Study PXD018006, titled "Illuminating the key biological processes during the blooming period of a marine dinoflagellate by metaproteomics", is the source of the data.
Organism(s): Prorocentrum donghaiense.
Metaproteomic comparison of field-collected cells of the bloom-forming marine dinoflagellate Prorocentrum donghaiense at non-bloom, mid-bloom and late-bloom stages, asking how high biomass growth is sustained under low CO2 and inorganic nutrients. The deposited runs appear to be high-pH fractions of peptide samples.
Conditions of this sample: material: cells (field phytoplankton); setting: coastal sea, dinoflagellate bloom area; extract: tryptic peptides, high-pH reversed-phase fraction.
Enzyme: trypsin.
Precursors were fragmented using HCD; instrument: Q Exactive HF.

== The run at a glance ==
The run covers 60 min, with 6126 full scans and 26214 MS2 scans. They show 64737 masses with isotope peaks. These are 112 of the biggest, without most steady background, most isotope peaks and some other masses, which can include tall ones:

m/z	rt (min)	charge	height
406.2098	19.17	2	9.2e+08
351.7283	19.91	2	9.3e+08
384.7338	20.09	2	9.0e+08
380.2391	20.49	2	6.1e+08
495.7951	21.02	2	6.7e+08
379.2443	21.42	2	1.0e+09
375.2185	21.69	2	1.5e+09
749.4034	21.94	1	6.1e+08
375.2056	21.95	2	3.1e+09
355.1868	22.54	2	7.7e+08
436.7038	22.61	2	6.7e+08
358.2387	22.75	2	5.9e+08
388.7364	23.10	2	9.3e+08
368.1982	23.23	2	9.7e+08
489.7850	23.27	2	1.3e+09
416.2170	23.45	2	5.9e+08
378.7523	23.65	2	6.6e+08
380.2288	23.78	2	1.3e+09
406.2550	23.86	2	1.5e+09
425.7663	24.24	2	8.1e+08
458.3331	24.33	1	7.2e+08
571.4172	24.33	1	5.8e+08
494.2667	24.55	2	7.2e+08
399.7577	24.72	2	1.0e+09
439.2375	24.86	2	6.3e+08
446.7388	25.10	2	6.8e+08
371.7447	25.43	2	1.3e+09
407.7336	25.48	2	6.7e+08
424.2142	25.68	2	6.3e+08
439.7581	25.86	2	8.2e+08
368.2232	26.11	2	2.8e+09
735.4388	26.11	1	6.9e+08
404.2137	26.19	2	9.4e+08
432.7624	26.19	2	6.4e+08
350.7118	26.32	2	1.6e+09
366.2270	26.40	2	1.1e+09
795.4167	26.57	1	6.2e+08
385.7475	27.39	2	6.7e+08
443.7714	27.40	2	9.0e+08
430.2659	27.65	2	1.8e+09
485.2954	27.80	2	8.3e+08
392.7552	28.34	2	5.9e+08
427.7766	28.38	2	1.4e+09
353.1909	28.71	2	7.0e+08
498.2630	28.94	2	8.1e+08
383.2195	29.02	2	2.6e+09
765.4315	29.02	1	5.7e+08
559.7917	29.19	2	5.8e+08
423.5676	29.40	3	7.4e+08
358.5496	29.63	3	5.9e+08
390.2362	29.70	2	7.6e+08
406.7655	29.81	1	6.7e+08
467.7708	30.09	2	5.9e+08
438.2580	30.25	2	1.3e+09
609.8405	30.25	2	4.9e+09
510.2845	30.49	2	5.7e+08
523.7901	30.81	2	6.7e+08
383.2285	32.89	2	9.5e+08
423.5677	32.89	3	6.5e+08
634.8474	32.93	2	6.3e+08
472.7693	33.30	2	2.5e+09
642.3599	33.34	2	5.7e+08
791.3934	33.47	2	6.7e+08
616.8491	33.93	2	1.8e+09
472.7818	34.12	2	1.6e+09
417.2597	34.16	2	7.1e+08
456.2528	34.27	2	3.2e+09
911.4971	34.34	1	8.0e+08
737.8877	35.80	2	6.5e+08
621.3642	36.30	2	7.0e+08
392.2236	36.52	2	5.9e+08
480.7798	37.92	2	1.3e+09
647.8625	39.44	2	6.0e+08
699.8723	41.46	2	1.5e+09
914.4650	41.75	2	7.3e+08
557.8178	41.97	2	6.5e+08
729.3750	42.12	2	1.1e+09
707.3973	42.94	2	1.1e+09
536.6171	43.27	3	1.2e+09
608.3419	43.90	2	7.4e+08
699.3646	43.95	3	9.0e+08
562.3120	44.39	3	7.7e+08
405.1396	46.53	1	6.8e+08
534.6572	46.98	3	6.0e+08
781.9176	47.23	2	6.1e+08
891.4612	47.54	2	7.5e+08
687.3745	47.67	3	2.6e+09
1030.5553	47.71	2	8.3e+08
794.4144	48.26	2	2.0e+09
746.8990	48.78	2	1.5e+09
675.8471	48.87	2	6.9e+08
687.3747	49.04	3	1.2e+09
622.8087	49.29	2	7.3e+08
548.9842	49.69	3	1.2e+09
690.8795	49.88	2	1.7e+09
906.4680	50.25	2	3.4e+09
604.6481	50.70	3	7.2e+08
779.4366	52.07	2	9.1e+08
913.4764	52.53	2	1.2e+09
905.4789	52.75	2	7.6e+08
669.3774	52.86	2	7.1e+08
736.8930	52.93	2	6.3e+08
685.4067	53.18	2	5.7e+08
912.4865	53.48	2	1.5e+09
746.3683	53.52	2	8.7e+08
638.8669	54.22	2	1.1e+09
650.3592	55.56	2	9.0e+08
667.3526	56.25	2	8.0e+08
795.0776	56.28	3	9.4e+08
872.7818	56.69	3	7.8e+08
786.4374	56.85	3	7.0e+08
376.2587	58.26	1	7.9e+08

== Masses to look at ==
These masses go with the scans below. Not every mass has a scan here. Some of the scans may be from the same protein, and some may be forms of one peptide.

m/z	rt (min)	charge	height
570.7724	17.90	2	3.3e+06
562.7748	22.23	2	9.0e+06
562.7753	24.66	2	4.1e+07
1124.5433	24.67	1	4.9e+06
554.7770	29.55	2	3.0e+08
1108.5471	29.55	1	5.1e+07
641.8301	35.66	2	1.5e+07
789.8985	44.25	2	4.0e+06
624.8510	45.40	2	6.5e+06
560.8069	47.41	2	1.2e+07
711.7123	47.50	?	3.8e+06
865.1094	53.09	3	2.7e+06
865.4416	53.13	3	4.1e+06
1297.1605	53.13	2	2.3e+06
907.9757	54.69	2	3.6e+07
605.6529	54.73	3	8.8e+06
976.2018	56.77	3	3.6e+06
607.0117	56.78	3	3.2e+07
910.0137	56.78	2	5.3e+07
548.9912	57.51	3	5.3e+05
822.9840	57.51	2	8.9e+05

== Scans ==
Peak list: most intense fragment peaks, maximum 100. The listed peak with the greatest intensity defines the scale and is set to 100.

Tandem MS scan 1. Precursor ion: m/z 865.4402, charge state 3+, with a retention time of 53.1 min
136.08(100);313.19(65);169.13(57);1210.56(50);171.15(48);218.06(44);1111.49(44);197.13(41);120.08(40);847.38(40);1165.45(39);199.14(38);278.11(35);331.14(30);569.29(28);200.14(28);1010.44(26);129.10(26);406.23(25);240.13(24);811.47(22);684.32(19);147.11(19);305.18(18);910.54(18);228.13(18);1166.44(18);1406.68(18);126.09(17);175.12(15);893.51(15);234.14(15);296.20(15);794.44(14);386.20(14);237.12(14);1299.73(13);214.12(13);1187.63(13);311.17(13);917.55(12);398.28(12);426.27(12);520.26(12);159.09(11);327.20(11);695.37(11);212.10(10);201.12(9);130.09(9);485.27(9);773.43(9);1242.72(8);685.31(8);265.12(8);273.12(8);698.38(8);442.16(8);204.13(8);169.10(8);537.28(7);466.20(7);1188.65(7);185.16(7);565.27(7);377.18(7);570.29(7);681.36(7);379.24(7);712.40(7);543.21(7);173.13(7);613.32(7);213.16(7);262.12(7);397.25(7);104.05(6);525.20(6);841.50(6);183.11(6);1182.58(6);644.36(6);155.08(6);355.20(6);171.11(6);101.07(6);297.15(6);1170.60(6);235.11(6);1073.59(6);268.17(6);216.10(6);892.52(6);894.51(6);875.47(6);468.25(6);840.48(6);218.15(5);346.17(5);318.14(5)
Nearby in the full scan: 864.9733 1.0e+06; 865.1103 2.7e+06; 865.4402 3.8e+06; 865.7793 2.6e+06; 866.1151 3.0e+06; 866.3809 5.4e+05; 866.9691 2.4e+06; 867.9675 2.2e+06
Matched peaks: y1 at 147.11; y2 at 234.14; y3 at 305.18; y4 at 406.23; y5 at 569.29; y6 at 684.32; y7 at 847.38; y8 at 1010.44; y9 at 1111.49; y10 at 1210.56; y12 at 1406.68; b2 at 199.14; b3 at 313.19; b4 at 426.27; b7 at 698.38; b8 at 811.47; b9 at 910.54; b10 at 1073.59; b11 at 1187.63; y1-H2O at 129.10; y1-NH3 at 130.09; b7-NH3 at 681.36; b8-NH3 at 794.44; b9-H2O at 892.52; b9-NH3 at 893.51; b11-NH3 at 1170.60; a2 at 171.15; a4 at 398.28; internal PV-CO at 169.13; internal IG at 171.11; internal VT-CO at 173.13; internal VT-H2O at 183.11; internal LV-CO at 185.16; internal PV at 197.13; internal NI-CO at 200.14; internal VT at 201.12; internal NP at 212.10; internal LV at 213.16; internal VN at 214.12; internal TN at 216.10; internal NI at 228.13; internal TY-CO at 237.12; internal TY at 265.12; internal GTN at 273.12; internal YN at 278.11; internal PVV at 296.20; internal NPV at 311.17; internal VNI at 327.20; internal VYN at 377.18; internal NIGT at 386.20; internal PVVT at 397.25; internal YYD at 442.16; internal TYYD at 543.21; imm Y at 136.08
Interpretation: VVNIGTNLVYNPVVTYYDYTASK picked at isotope +1 (75%); else VVNIGTNLVYN[+0.9840]PVVTYYDYTASK (20%)
A deamidated peptide is hard to tell from a heavier isotope of the unmodified one.
Protein: 3-oxoacyl-[acyl-carrier-protein] reductase (PCOR1329_LOCUS78367, A0ABN9XND5, Prorocentrum cordatum)

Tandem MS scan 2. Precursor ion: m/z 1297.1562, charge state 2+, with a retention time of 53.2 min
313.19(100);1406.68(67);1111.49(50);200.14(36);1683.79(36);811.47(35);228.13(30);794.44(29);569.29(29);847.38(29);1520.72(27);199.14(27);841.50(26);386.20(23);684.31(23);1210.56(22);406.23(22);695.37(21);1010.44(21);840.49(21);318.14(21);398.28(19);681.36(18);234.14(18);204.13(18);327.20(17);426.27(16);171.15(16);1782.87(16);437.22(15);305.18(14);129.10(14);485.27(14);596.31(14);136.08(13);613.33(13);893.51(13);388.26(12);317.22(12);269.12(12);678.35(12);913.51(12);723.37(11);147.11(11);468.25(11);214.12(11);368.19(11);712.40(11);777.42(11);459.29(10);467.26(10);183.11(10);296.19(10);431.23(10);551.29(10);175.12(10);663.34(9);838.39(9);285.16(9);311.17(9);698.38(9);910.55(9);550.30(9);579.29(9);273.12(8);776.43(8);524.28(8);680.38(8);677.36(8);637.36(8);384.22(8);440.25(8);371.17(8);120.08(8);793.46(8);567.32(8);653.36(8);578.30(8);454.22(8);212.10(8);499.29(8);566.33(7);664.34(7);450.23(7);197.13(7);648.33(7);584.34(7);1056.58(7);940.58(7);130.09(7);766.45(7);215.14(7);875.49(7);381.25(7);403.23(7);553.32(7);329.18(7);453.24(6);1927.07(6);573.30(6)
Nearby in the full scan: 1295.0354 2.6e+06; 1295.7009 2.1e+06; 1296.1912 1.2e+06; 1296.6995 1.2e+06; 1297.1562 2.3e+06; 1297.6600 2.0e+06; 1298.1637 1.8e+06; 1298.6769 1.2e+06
Matched peaks: y1 at 147.11; y2 at 234.14; y3 at 305.18; y4 at 406.23; y5 at 569.29; y6 at 684.31; y7 at 847.38; y8 at 1010.44; y9 at 1111.49; y10 at 1210.56; y12 at 1406.68; y13 at 1520.72; y14 at 1683.79; y15 at 1782.87; b2 at 199.14; b3 at 313.19; b4 at 426.27; b6 at 584.34; b7 at 698.38; b8 at 811.47; y1-H2O at 129.10; y1-NH3 at 130.09; b6-H2O at 566.33; b6-NH3 at 567.32; b7-H2O at 680.38; b7-NH3 at 681.36; b8-H2O at 793.46; b8-NH3 at 794.44; b9-NH3 at 893.51; b10-NH3 at 1056.58; a2 at 171.15; a4 at 398.28; internal PV at 197.13; internal NI-CO at 200.14; internal NP at 212.10; internal VN at 214.12; internal NI at 228.13; internal GTN at 273.12; internal NIG at 285.16; internal PVV at 296.19; internal NPV at 311.17; internal VNI at 327.20; internal TNL at 329.18; internal VNIG at 384.22; internal NIGT at 386.20; internal PVVTYY at 723.37; imm Y at 136.08
Interpretation: VVNIGTNLVYNPVVTYYDYTASK (99%)
Protein: 3-oxoacyl-[acyl-carrier-protein] reductase (PCOR1329_LOCUS78367, A0ABN9XND5, Prorocentrum cordatum)

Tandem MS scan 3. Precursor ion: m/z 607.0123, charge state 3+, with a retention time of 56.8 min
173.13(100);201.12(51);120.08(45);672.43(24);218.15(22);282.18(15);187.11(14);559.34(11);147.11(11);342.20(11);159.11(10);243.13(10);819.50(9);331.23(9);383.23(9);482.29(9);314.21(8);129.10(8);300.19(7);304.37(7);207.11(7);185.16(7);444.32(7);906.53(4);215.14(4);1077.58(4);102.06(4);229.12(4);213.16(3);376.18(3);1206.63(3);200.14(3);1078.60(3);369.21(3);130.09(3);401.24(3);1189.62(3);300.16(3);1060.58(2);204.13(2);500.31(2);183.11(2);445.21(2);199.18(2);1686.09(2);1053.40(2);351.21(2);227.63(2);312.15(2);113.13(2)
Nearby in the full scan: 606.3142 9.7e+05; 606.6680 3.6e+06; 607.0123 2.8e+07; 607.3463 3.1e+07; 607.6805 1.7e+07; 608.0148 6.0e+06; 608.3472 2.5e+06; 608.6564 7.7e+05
Matched peaks: y1 at 147.11; y2 at 218.15; y3 at 331.23; y4 at 444.32; y5 at 559.34; y6 at 672.43; y7 at 819.50; y8 at 906.53; y10 at 1077.58; y11 at 1206.63; b2 at 201.12; b3 at 314.21; y1-H2O at 129.10; y1-NH3 at 130.09; y2-H2O at 200.14; b2-H2O at 183.11; a2 at 173.13; internal LT at 215.14; internal VE at 229.12; internal TVV-H2O at 282.18; internal TVV at 300.19; internal LDL at 342.20; internal FLD at 376.18; imm E at 102.06; imm F at 120.08
Interpretation: SLLTVVEGNSFLDLIAK (99%)
Protein: UTP--glucose-1-phosphate uridylyltransferase (PCOR1329_LOCUS24162, A0ABN9RVS9, Prorocentrum cordatum)

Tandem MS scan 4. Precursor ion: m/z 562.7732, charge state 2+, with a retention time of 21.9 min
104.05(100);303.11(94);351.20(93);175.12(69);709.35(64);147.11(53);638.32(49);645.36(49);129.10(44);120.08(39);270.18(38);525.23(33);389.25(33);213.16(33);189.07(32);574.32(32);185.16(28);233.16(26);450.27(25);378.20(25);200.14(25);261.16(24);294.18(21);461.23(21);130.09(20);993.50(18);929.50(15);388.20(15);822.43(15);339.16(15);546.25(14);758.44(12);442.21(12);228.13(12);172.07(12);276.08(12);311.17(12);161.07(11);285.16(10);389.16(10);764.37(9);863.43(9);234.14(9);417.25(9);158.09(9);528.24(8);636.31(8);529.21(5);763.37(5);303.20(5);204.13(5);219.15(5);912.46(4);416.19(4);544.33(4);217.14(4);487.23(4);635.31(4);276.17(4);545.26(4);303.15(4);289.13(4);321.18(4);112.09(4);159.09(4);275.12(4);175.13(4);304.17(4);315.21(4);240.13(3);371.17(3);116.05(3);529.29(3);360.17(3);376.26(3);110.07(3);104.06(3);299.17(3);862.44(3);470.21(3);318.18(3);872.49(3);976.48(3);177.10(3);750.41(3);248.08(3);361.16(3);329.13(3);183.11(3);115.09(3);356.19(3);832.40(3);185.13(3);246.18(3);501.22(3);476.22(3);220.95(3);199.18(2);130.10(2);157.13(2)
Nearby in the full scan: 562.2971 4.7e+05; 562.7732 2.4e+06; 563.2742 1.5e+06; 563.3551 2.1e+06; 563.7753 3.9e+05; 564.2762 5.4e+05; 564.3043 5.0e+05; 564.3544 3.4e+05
Matched peaks: y1 at 147.11; y2 at 234.14; y3 at 321.18; y4 at 378.20; y5 at 525.23; y6 at 638.32; y7 at 709.35; y8 at 822.43; y10 at 993.50; b2 at 189.07; b3 at 303.11; b4 at 416.19; b5 at 487.23; y1-H2O at 129.10; y1-NH3 at 130.09; y5-CH4SO at 461.23; y6-CH4SO at 574.32; y7-CH4SO at 645.36; y8-CH4SO at 758.44; y9-CH4SO at 872.49; y10-CH4SO at 929.50; y10-NH3 at 976.48; b5-NH3 at 470.21; a2 at 161.07; a3 at 275.12; a4 at 388.20; internal GNL at 285.16; internal GNLA at 356.19; imm M at 104.05
Interpretation: MGNLAIM[+15.9949]GSSK (99%)
Protein: Alpha-1,4 glucan phosphorylase (PCOR1329_LOCUS20764, A0ABN9RHF7, Prorocentrum cordatum)

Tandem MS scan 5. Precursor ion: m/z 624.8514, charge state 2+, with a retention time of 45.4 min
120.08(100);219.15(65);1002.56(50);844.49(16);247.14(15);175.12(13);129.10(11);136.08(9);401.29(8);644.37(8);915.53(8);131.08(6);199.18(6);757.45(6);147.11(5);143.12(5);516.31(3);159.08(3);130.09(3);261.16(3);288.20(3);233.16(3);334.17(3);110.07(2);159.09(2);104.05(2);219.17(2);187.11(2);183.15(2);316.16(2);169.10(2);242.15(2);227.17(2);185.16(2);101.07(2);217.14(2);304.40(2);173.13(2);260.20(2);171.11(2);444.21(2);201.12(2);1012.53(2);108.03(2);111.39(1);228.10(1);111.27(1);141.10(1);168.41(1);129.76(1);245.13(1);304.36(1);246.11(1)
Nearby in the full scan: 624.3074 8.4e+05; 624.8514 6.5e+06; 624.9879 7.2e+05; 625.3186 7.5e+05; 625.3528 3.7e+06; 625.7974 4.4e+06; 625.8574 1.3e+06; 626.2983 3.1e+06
Matched peaks: y1 at 175.12; y2 at 288.20; y3 at 401.29; y4 at 516.31; y5 at 644.37; y6 at 757.45; y7 at 844.49; y8 at 915.53; y9 at 1002.56; b2 at 247.14; b3 at 334.17; b3-H2O at 316.16; a2 at 219.15; internal SA-CO at 131.08; internal SA at 159.08; internal VS-H2O at 169.10; internal SL-CO at 173.13; internal VS at 187.11; internal IL-CO at 199.18; internal SL at 201.12; internal IL at 227.17; internal SAS-H2O at 228.10; internal LQ at 242.15; internal SAS at 246.11; internal SLQD at 444.21; imm Q at 101.07; imm F at 120.08
Interpretation: FVSASLQDILR (99%)
Protein: Alpha-1,4 glucan phosphorylase (PCOR1329_LOCUS20764, A0ABN9RHF7, Prorocentrum cordatum)

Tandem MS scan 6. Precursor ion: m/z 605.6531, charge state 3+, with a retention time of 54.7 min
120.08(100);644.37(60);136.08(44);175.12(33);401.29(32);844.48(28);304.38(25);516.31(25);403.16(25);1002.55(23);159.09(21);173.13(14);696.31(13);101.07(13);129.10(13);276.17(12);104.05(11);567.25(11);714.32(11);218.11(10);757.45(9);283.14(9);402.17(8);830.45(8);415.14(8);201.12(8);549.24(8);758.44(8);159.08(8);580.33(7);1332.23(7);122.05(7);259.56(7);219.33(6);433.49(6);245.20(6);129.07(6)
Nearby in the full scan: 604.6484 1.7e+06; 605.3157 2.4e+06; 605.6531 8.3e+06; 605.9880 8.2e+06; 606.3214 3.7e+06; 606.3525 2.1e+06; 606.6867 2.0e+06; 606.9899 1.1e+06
Compared with scan 5, this peptide measures about 566.25 Da heavier. Shared peaks include that scan's y1, y3, y4, y5, y6, y7 and y9.
Matched peaks: y1 at 175.12; y3 at 401.29; y4 at 516.31; y5 at 644.37; y6 at 757.45; y7 at 844.48; y9 at 1002.55; b4 at 567.25; b5 at 714.32; b3-H2O at 402.17; b3-NH3 at 403.16; b4-H2O at 549.24; b5-H2O at 696.31; a1 at 101.07; internal SA at 159.08; internal SL-CO at 173.13; internal SL at 201.12; imm F at 120.08; imm Y at 136.08
Interpretation: QQYFFVSASLQDILR (99%)
Protein: Alpha-1,4 glucan phosphorylase (PCOR1329_LOCUS20764, A0ABN9RHF7, Prorocentrum cordatum)

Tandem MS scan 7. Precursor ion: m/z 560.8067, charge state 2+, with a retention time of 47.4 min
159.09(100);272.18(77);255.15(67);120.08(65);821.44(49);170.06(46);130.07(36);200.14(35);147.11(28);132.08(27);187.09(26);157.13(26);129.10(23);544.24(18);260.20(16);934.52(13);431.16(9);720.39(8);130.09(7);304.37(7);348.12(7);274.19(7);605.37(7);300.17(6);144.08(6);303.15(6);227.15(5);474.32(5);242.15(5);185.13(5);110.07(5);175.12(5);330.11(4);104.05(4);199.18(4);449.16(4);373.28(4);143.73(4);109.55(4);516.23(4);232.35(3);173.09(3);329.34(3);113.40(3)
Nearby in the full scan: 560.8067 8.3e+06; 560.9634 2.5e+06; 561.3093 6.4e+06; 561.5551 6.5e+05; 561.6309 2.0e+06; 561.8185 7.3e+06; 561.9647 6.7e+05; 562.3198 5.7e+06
Matched peaks: y1 at 147.11; y2 at 260.20; y3 at 373.28; y4 at 474.32; y5 at 605.37; y6 at 720.39; y7 at 821.44; y8 at 934.52; b2 at 300.17; y1-H2O at 129.10; y1-NH3 at 130.09; a2 at 272.18; internal TDM at 348.12; internal TDMT at 449.16; imm M at 104.05; imm W at 159.09
Interpretation: WLTDMTLLK (99%)
Protein: Alpha-1,4 glucan phosphorylase (PCOR1329_LOCUS20764, A0ABN9RHF7, Prorocentrum cordatum)

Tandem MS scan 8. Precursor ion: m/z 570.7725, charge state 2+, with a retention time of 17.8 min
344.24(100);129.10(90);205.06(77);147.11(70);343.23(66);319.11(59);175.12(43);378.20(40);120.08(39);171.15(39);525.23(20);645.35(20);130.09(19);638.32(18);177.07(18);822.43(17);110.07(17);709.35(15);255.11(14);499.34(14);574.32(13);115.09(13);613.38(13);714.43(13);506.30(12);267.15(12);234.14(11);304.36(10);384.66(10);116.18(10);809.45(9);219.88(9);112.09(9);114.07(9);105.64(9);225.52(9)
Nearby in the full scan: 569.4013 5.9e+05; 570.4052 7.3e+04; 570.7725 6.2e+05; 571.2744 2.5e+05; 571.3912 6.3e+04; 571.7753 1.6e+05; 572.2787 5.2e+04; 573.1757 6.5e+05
Relative to scan 4, the neutral mass is about 16.00 Da heavier. Recurring here: that scan's y1, y2, y4, y5, y6, y7 and y8. Moved by the same mass: scan 4's b2 to 205.06, b3 to 319.11.
Matched peaks: y1 at 147.11; y2 at 234.14; y4 at 378.20; y5 at 525.23; y6 at 638.32; y7 at 709.35; y8 at 822.43; b2 at 205.06; b3 at 319.11; y1-H2O at 129.10; y1-NH3 at 130.09; y6-CH4SO at 574.32; b3-CH4SO at 255.11; a2 at 177.07
Interpretation: M[+15.9949]GNLAIM[+15.9949]GSSK (99%)
Protein: Alpha-1,4 glucan phosphorylase (PCOR1329_LOCUS20764, A0ABN9RHF7, Prorocentrum cordatum)

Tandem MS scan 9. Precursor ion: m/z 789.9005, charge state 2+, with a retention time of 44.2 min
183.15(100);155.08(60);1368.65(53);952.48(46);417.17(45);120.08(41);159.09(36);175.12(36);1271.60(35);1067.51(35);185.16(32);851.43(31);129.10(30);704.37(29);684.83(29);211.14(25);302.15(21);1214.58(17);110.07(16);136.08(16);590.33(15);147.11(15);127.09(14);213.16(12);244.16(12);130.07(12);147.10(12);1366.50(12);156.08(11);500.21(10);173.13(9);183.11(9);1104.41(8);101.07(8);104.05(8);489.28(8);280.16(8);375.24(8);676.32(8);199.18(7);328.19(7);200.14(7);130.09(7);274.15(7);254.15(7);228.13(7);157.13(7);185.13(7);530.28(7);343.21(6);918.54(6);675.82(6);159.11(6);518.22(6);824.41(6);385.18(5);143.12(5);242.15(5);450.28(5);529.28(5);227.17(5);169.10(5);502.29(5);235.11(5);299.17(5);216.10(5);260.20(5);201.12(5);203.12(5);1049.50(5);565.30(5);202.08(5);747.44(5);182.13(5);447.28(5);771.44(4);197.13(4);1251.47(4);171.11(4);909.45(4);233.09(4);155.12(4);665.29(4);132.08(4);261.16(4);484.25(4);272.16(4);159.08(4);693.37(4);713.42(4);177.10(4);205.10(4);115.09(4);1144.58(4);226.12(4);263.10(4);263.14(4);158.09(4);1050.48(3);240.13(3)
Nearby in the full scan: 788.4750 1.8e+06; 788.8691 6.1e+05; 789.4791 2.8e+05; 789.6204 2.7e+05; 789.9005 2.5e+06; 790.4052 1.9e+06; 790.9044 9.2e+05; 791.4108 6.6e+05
Matched peaks: y1 at 175.12; y3 at 375.24; y4 at 489.28; y5 at 590.33; y6 at 704.37; y7 at 851.43; y8 at 952.48; y9 at 1067.51; y10 at 1214.58; y11 at 1271.60; y12 at 1368.65; y12++ at 684.83; b2 at 211.14; y1-NH3 at 158.09; y9-H2O at 1049.50; y9-NH3 at 1050.48; y12-H2O++ at 675.82; y12-NH3++ at 676.32; a2 at 183.15; internal PG-CO at 127.09; internal PG at 155.08; internal SL-CO at 173.13; internal GF-CO at 177.10; internal SL-H2O at 183.11; internal SL at 201.12; internal NS at 202.08; internal GF at 205.10; internal NT at 216.10; internal FD-CO at 235.11; internal FD at 263.10; internal PGF at 302.15; internal PGFD at 417.17; internal PGFDT at 518.22; internal PGFDTF at 665.29; imm F at 120.08
Interpretation: PIPGFDTFNTNSLR (99%)
Protein: Alpha-1,4 glucan phosphorylase (PCOR1329_LOCUS20764, A0ABN9RHF7, Prorocentrum cordatum)

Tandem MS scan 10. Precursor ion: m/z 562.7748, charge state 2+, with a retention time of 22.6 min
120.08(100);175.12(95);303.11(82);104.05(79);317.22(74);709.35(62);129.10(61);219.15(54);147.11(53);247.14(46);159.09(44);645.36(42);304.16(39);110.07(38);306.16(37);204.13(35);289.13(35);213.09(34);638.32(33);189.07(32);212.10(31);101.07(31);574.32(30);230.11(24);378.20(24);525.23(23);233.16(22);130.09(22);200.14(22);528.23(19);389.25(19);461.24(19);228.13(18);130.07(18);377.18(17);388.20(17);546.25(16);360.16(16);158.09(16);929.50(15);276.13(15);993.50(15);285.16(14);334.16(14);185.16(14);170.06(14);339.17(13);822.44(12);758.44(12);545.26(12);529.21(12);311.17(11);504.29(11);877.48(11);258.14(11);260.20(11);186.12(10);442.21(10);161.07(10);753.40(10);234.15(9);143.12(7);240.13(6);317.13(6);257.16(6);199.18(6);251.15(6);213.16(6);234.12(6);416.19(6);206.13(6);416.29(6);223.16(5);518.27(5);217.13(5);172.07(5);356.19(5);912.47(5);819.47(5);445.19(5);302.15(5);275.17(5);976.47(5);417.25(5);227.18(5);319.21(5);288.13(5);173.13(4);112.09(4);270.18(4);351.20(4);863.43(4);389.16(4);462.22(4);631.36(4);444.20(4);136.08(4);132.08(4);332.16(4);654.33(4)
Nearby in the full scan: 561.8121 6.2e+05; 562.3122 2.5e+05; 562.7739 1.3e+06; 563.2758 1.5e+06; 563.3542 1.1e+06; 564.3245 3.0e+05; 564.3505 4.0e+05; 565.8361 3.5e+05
The same precursor as scan 4. Shared peaks include that scan's y1, y2, y4, y5, y6, y7, y8 and y10.
Matched peaks: y1 at 147.11; y2 at 234.15; y4 at 378.20; y5 at 525.23; y6 at 638.32; y7 at 709.35; y8 at 822.44; y10 at 993.50; b2 at 189.07; b3 at 303.11; b4 at 416.19; y1-H2O at 129.10; y1-NH3 at 130.09; y5-CH4SO at 461.24; y6-CH4SO at 574.32; y7-CH4SO at 645.36; y8-CH4SO at 758.44; y10-CH4SO at 929.50; y10-NH3 at 976.47; a2 at 161.07; a4 at 388.20; internal GNL at 285.16; internal AIM[+15.9949] at 332.16; internal GNLA at 356.19; imm M at 104.05
Interpretation: MGNLAIM[+15.9949]GSSK (99%)
Protein: Alpha-1,4 glucan phosphorylase (PCOR1329_LOCUS20764, A0ABN9RHF7, Prorocentrum cordatum)

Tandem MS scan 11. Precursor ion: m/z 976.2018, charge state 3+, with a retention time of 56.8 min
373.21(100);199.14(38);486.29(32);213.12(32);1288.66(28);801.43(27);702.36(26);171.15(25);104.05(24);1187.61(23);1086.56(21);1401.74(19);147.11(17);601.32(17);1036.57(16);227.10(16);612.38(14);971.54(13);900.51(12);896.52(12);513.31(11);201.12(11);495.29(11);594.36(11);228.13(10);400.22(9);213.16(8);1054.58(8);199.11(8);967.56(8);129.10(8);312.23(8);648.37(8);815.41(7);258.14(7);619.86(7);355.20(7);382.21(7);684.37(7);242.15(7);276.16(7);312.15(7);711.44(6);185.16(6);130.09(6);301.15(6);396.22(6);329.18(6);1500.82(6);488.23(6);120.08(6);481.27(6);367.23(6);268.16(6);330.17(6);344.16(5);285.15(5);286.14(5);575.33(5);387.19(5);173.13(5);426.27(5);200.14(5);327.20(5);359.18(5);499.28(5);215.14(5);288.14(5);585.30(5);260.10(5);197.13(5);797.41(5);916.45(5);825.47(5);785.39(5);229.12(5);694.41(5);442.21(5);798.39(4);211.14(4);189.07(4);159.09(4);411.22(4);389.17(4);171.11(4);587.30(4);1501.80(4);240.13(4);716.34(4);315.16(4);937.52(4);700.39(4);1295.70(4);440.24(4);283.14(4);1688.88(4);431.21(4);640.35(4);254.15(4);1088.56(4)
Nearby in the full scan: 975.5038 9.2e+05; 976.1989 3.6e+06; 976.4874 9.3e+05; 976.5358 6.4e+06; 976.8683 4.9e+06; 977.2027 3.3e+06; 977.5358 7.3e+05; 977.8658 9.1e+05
Matched peaks: y1 at 147.11; y2 at 276.16; y3 at 373.21; y4 at 486.29; y5 at 601.32; y6 at 702.36; y7 at 801.43; y8 at 900.51; y9 at 971.54; y10 at 1086.56; y11 at 1187.61; y12 at 1288.66; y13 at 1401.74; y14 at 1500.82; y16 at 1688.88; b2 at 199.14; b3 at 312.23; b4 at 426.27; b5 at 513.31; b6 at 612.38; b7 at 711.44; b8 at 825.47; b9 at 896.52; b10 at 967.56; b11 at 1054.58; y1-H2O at 129.10; y1-NH3 at 130.09; y2-H2O at 258.14; y3-H2O at 355.20; y6-H2O at 684.37; y11-H2O++ at 585.30; b5-H2O at 495.29; b6-H2O at 594.36; b7-NH3 at 694.41; b11-H2O at 1036.57; a2 at 171.15; internal AV at 171.11; internal SI-CO at 173.13; internal VI-CO at 185.16; internal GM at 189.07; internal LT-H2O at 197.13; internal PE-CO at 199.11; internal SI at 201.12; internal LP at 211.14; internal VI at 213.16; internal LT at 215.14; internal PE at 227.10; internal IN at 228.13; internal DL at 229.12; internal IAG at 242.15; internal AGM at 260.10; internal NSV-H2O at 283.14; internal VNA at 285.15; internal DAV at 286.14; internal GMV at 288.14; internal NSV at 301.15; internal TDL-H2O at 312.15; internal INS at 315.16; internal VIN at 327.20; internal SIAG at 329.18; internal TDL at 330.17; internal AGMV at 359.18; internal TDAV at 387.19; internal TTDA at 389.17; internal NSVV at 400.22; internal LTTD at 431.21; imm M at 104.05
Interpretation: VVINSVVNAASIAGMVLTTDAVVTDLPEK (99%)
Protein: Molecular chaperone GroEL (PCOR1329_LOCUS6416, A0ABN9Q2R6, Prorocentrum cordatum)

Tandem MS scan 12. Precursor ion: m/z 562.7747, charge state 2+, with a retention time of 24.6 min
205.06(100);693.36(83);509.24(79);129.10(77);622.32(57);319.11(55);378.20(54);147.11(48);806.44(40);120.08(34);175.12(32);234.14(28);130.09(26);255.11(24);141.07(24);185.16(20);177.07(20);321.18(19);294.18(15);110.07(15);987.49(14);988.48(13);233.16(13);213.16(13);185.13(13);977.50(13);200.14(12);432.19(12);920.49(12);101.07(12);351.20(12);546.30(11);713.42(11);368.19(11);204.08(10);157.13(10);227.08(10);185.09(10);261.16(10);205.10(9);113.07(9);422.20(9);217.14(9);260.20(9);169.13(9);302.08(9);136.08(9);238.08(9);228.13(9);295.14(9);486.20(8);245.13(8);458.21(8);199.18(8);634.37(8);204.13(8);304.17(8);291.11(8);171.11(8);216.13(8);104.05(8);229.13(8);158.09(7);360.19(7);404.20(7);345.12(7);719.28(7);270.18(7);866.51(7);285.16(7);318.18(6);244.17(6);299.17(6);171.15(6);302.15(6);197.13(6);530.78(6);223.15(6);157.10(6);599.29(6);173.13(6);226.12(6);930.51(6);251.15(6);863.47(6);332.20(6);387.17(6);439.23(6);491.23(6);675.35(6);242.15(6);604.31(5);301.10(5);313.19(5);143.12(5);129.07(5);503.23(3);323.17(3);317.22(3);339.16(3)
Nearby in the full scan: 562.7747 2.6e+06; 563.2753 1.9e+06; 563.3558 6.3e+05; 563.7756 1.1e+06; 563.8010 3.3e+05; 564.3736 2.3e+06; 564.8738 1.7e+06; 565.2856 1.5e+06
The same precursor as scan 10, but 2 min later. A modification may sit on another residue here, which would move the fragments between the two sites. The peaks in common include that scan's y1, y2 and y4.
Matched peaks: y1 at 147.11; y2 at 234.14; y3 at 321.18; y4 at 378.20; y5 at 509.24; y6 at 622.32; y7 at 693.36; y8 at 806.44; y9 at 920.49; y10 at 977.50; b2 at 205.06; b3 at 319.11; b4 at 432.19; b5 at 503.23; y1-H2O at 129.10; y1-NH3 at 130.09; y2-H2O at 216.13; y4-H2O at 360.19; y5-H2O at 491.23; y6-H2O at 604.31; y7-H2O at 675.35; b2-CH4SO at 141.07; b3-CH4SO at 255.11; b3-H2O at 301.10; b3-NH3 at 302.08; b4-CH4SO at 368.19; b5-CH4SO at 439.23; b5-NH3 at 486.20; a2 at 177.07; a3 at 291.11; a4 at 404.20; parent-CH4SO++ at 530.78; internal LA-CO at 157.13; internal LA at 185.13; internal NL-CO at 200.14; internal IM-CO at 217.14; internal NL at 228.13; internal IM at 245.13; internal GNL at 285.16; internal NLA at 299.17; internal IMG at 302.15; imm M at 104.05
Interpretation: M[+15.9949]GNLAIMGSSK (99%)
Protein: Alpha-1,4 glucan phosphorylase (PCOR1329_LOCUS20764, A0ABN9RHF7, Prorocentrum cordatum)

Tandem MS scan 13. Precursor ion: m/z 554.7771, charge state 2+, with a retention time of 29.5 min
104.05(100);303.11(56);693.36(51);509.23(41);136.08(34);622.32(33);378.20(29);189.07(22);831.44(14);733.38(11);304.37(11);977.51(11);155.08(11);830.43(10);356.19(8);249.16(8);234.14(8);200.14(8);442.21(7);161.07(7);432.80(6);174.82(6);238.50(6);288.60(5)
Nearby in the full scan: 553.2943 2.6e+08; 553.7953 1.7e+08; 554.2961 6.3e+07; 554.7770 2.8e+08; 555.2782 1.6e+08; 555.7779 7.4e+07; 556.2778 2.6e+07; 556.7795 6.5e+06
Compared with scan 4, the neutral mass is about 15.99 Da lighter. The peaks in common include scan 4's b2, b3, y2 and y4. Moved by the same mass: that scan's y5 to 509.23, y6 to 622.32, y7 to 693.36, y10 to 977.51.
Matched peaks: y2 at 234.14; y4 at 378.20; y5 at 509.23; y6 at 622.32; y7 at 693.36; y10 at 977.51; b2 at 189.07; b3 at 303.11; a2 at 161.07; internal GNLA at 356.19; imm M at 104.05
Interpretation: MGNLAIMGSSK (99%)
Protein: Alpha-1,4 glucan phosphorylase (PCOR1329_LOCUS20764, A0ABN9RHF7, Prorocentrum cordatum)

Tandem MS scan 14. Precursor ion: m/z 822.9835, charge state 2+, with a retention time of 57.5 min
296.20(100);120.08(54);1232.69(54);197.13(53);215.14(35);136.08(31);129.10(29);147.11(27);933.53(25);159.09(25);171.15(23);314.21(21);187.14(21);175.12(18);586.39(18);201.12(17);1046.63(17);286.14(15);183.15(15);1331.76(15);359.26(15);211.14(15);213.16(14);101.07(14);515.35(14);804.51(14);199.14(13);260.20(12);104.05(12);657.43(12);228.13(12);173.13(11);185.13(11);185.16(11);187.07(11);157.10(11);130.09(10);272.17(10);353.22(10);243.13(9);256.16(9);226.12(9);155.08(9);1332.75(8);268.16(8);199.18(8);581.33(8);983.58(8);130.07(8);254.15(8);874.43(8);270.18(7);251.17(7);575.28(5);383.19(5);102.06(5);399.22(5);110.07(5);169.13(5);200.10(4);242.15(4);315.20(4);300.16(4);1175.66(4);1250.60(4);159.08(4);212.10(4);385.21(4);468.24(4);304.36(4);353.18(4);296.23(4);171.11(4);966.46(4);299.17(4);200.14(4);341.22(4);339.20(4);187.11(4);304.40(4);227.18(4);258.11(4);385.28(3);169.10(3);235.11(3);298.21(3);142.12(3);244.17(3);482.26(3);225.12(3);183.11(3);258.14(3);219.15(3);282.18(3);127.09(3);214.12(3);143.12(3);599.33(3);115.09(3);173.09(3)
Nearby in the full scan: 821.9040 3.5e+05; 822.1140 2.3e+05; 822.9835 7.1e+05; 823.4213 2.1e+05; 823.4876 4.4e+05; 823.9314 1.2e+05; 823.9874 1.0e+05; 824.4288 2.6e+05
Matched peaks: y1 at 147.11; y2 at 260.20; y3 at 359.26; y5 at 515.35; y6 at 586.39; y7 at 657.43; y8 at 804.51; y9 at 933.53; y10 at 1046.63; y11 at 1175.66; y12 at 1232.69; y13 at 1331.76; b2 at 215.14; b3 at 314.21; b6 at 599.33; y1-H2O at 129.10; y1-NH3 at 130.09; b2-H2O at 197.13; b3-H2O at 296.20; b6-H2O at 581.33; a2 at 187.14; internal VG at 157.10; internal GE-CO at 159.08; internal VV-CO at 171.15; internal TV-CO at 173.13; internal TV-H2O at 183.11; internal VL-CO at 185.16; internal GE at 187.07; internal VV at 199.14; internal AAG at 200.10; internal TV at 201.12; internal VL at 213.16; internal EI-H2O at 225.12; internal AGV at 228.13; internal EI at 243.13; internal VVG at 256.16; internal VGE at 286.14; internal AAGV at 299.17; internal GEI at 300.16; internal VVGE at 385.21; internal VGEI at 399.22; imm E at 102.06; imm F at 120.08
Interpretation: LTVVGEIEFAAGVVLK (99%)
Protein: UTP--glucose-1-phosphate uridylyltransferase (PCOR1329_LOCUS81, A0ABN9P6H1, Prorocentrum cordatum)

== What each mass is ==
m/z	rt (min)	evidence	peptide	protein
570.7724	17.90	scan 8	M[+15.9949]GNLAIM[+15.9949]GSSK	Alpha-1,4 glucan phosphorylase (A0ABN9RHF7)
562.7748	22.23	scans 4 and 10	MGNLAIM[+15.9949]GSSK	Alpha-1,4 glucan phosphorylase (A0ABN9RHF7)
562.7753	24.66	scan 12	M[+15.9949]GNLAIMGSSK	Alpha-1,4 glucan phosphorylase (A0ABN9RHF7)
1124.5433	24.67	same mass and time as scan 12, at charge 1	M[+15.9949]GNLAIMGSSK	Alpha-1,4 glucan phosphorylase (A0ABN9RHF7)
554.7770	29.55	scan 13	MGNLAIMGSSK	Alpha-1,4 glucan phosphorylase (A0ABN9RHF7)
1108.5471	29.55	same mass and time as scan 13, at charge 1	MGNLAIMGSSK	Alpha-1,4 glucan phosphorylase (A0ABN9RHF7)
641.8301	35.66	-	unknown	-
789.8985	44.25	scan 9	PIPGFDTFNTNSLR	Alpha-1,4 glucan phosphorylase (A0ABN9RHF7)
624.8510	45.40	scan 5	FVSASLQDILR	Alpha-1,4 glucan phosphorylase (A0ABN9RHF7)
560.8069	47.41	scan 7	WLTDMTLLK	Alpha-1,4 glucan phosphorylase (A0ABN9RHF7)
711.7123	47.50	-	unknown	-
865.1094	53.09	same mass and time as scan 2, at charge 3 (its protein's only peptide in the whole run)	VVNIGTNLVYNPVVTYYDYTASK	3-oxoacyl-[acyl-carrier-protein] reductase (A0ABN9XND5) (rests on one peptide)
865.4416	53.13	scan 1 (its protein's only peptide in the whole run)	VVNIGTNLVYNPVVTYYDYTASK picked at isotope +1 (uncertain)	3-oxoacyl-[acyl-carrier-protein] reductase (A0ABN9XND5) (rests on one peptide)
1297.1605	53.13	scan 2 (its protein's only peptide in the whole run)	VVNIGTNLVYNPVVTYYDYTASK	3-oxoacyl-[acyl-carrier-protein] reductase (A0ABN9XND5) (rests on one peptide)
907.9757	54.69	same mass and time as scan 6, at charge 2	QQYFFVSASLQDILR	Alpha-1,4 glucan phosphorylase (A0ABN9RHF7)
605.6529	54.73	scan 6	QQYFFVSASLQDILR	Alpha-1,4 glucan phosphorylase (A0ABN9RHF7)
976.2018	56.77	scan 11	VVINSVVNAASIAGMVLTTDAVVTDLPEK	Molecular chaperone GroEL (A0ABN9Q2R6)
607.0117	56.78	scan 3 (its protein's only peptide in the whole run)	SLLTVVEGNSFLDLIAK	UTP--glucose-1-phosphate uridylyltransferase (A0ABN9RVS9) (rests on one peptide)
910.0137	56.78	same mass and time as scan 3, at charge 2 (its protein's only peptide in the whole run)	SLLTVVEGNSFLDLIAK	UTP--glucose-1-phosphate uridylyltransferase (A0ABN9RVS9) (rests on one peptide)
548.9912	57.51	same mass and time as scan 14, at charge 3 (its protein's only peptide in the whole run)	LTVVGEIEFAAGVVLK	UTP--glucose-1-phosphate uridylyltransferase (A0ABN9P6H1) (rests on one peptide)
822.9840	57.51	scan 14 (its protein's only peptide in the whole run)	LTVVGEIEFAAGVVLK	UTP--glucose-1-phosphate uridylyltransferase (A0ABN9P6H1) (rests on one peptide)

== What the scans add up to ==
- Scans 4, 5, 6, 7, 8, 9, 10, 12 and 13: 5 peptides of Alpha-1,4 glucan phosphorylase (PCOR1329_LOCUS20764, A0ABN9RHF7, Prorocentrum cordatum). These scans cover residues 256-269, 322-336, 460-470 and 511-519 of its 854 residues.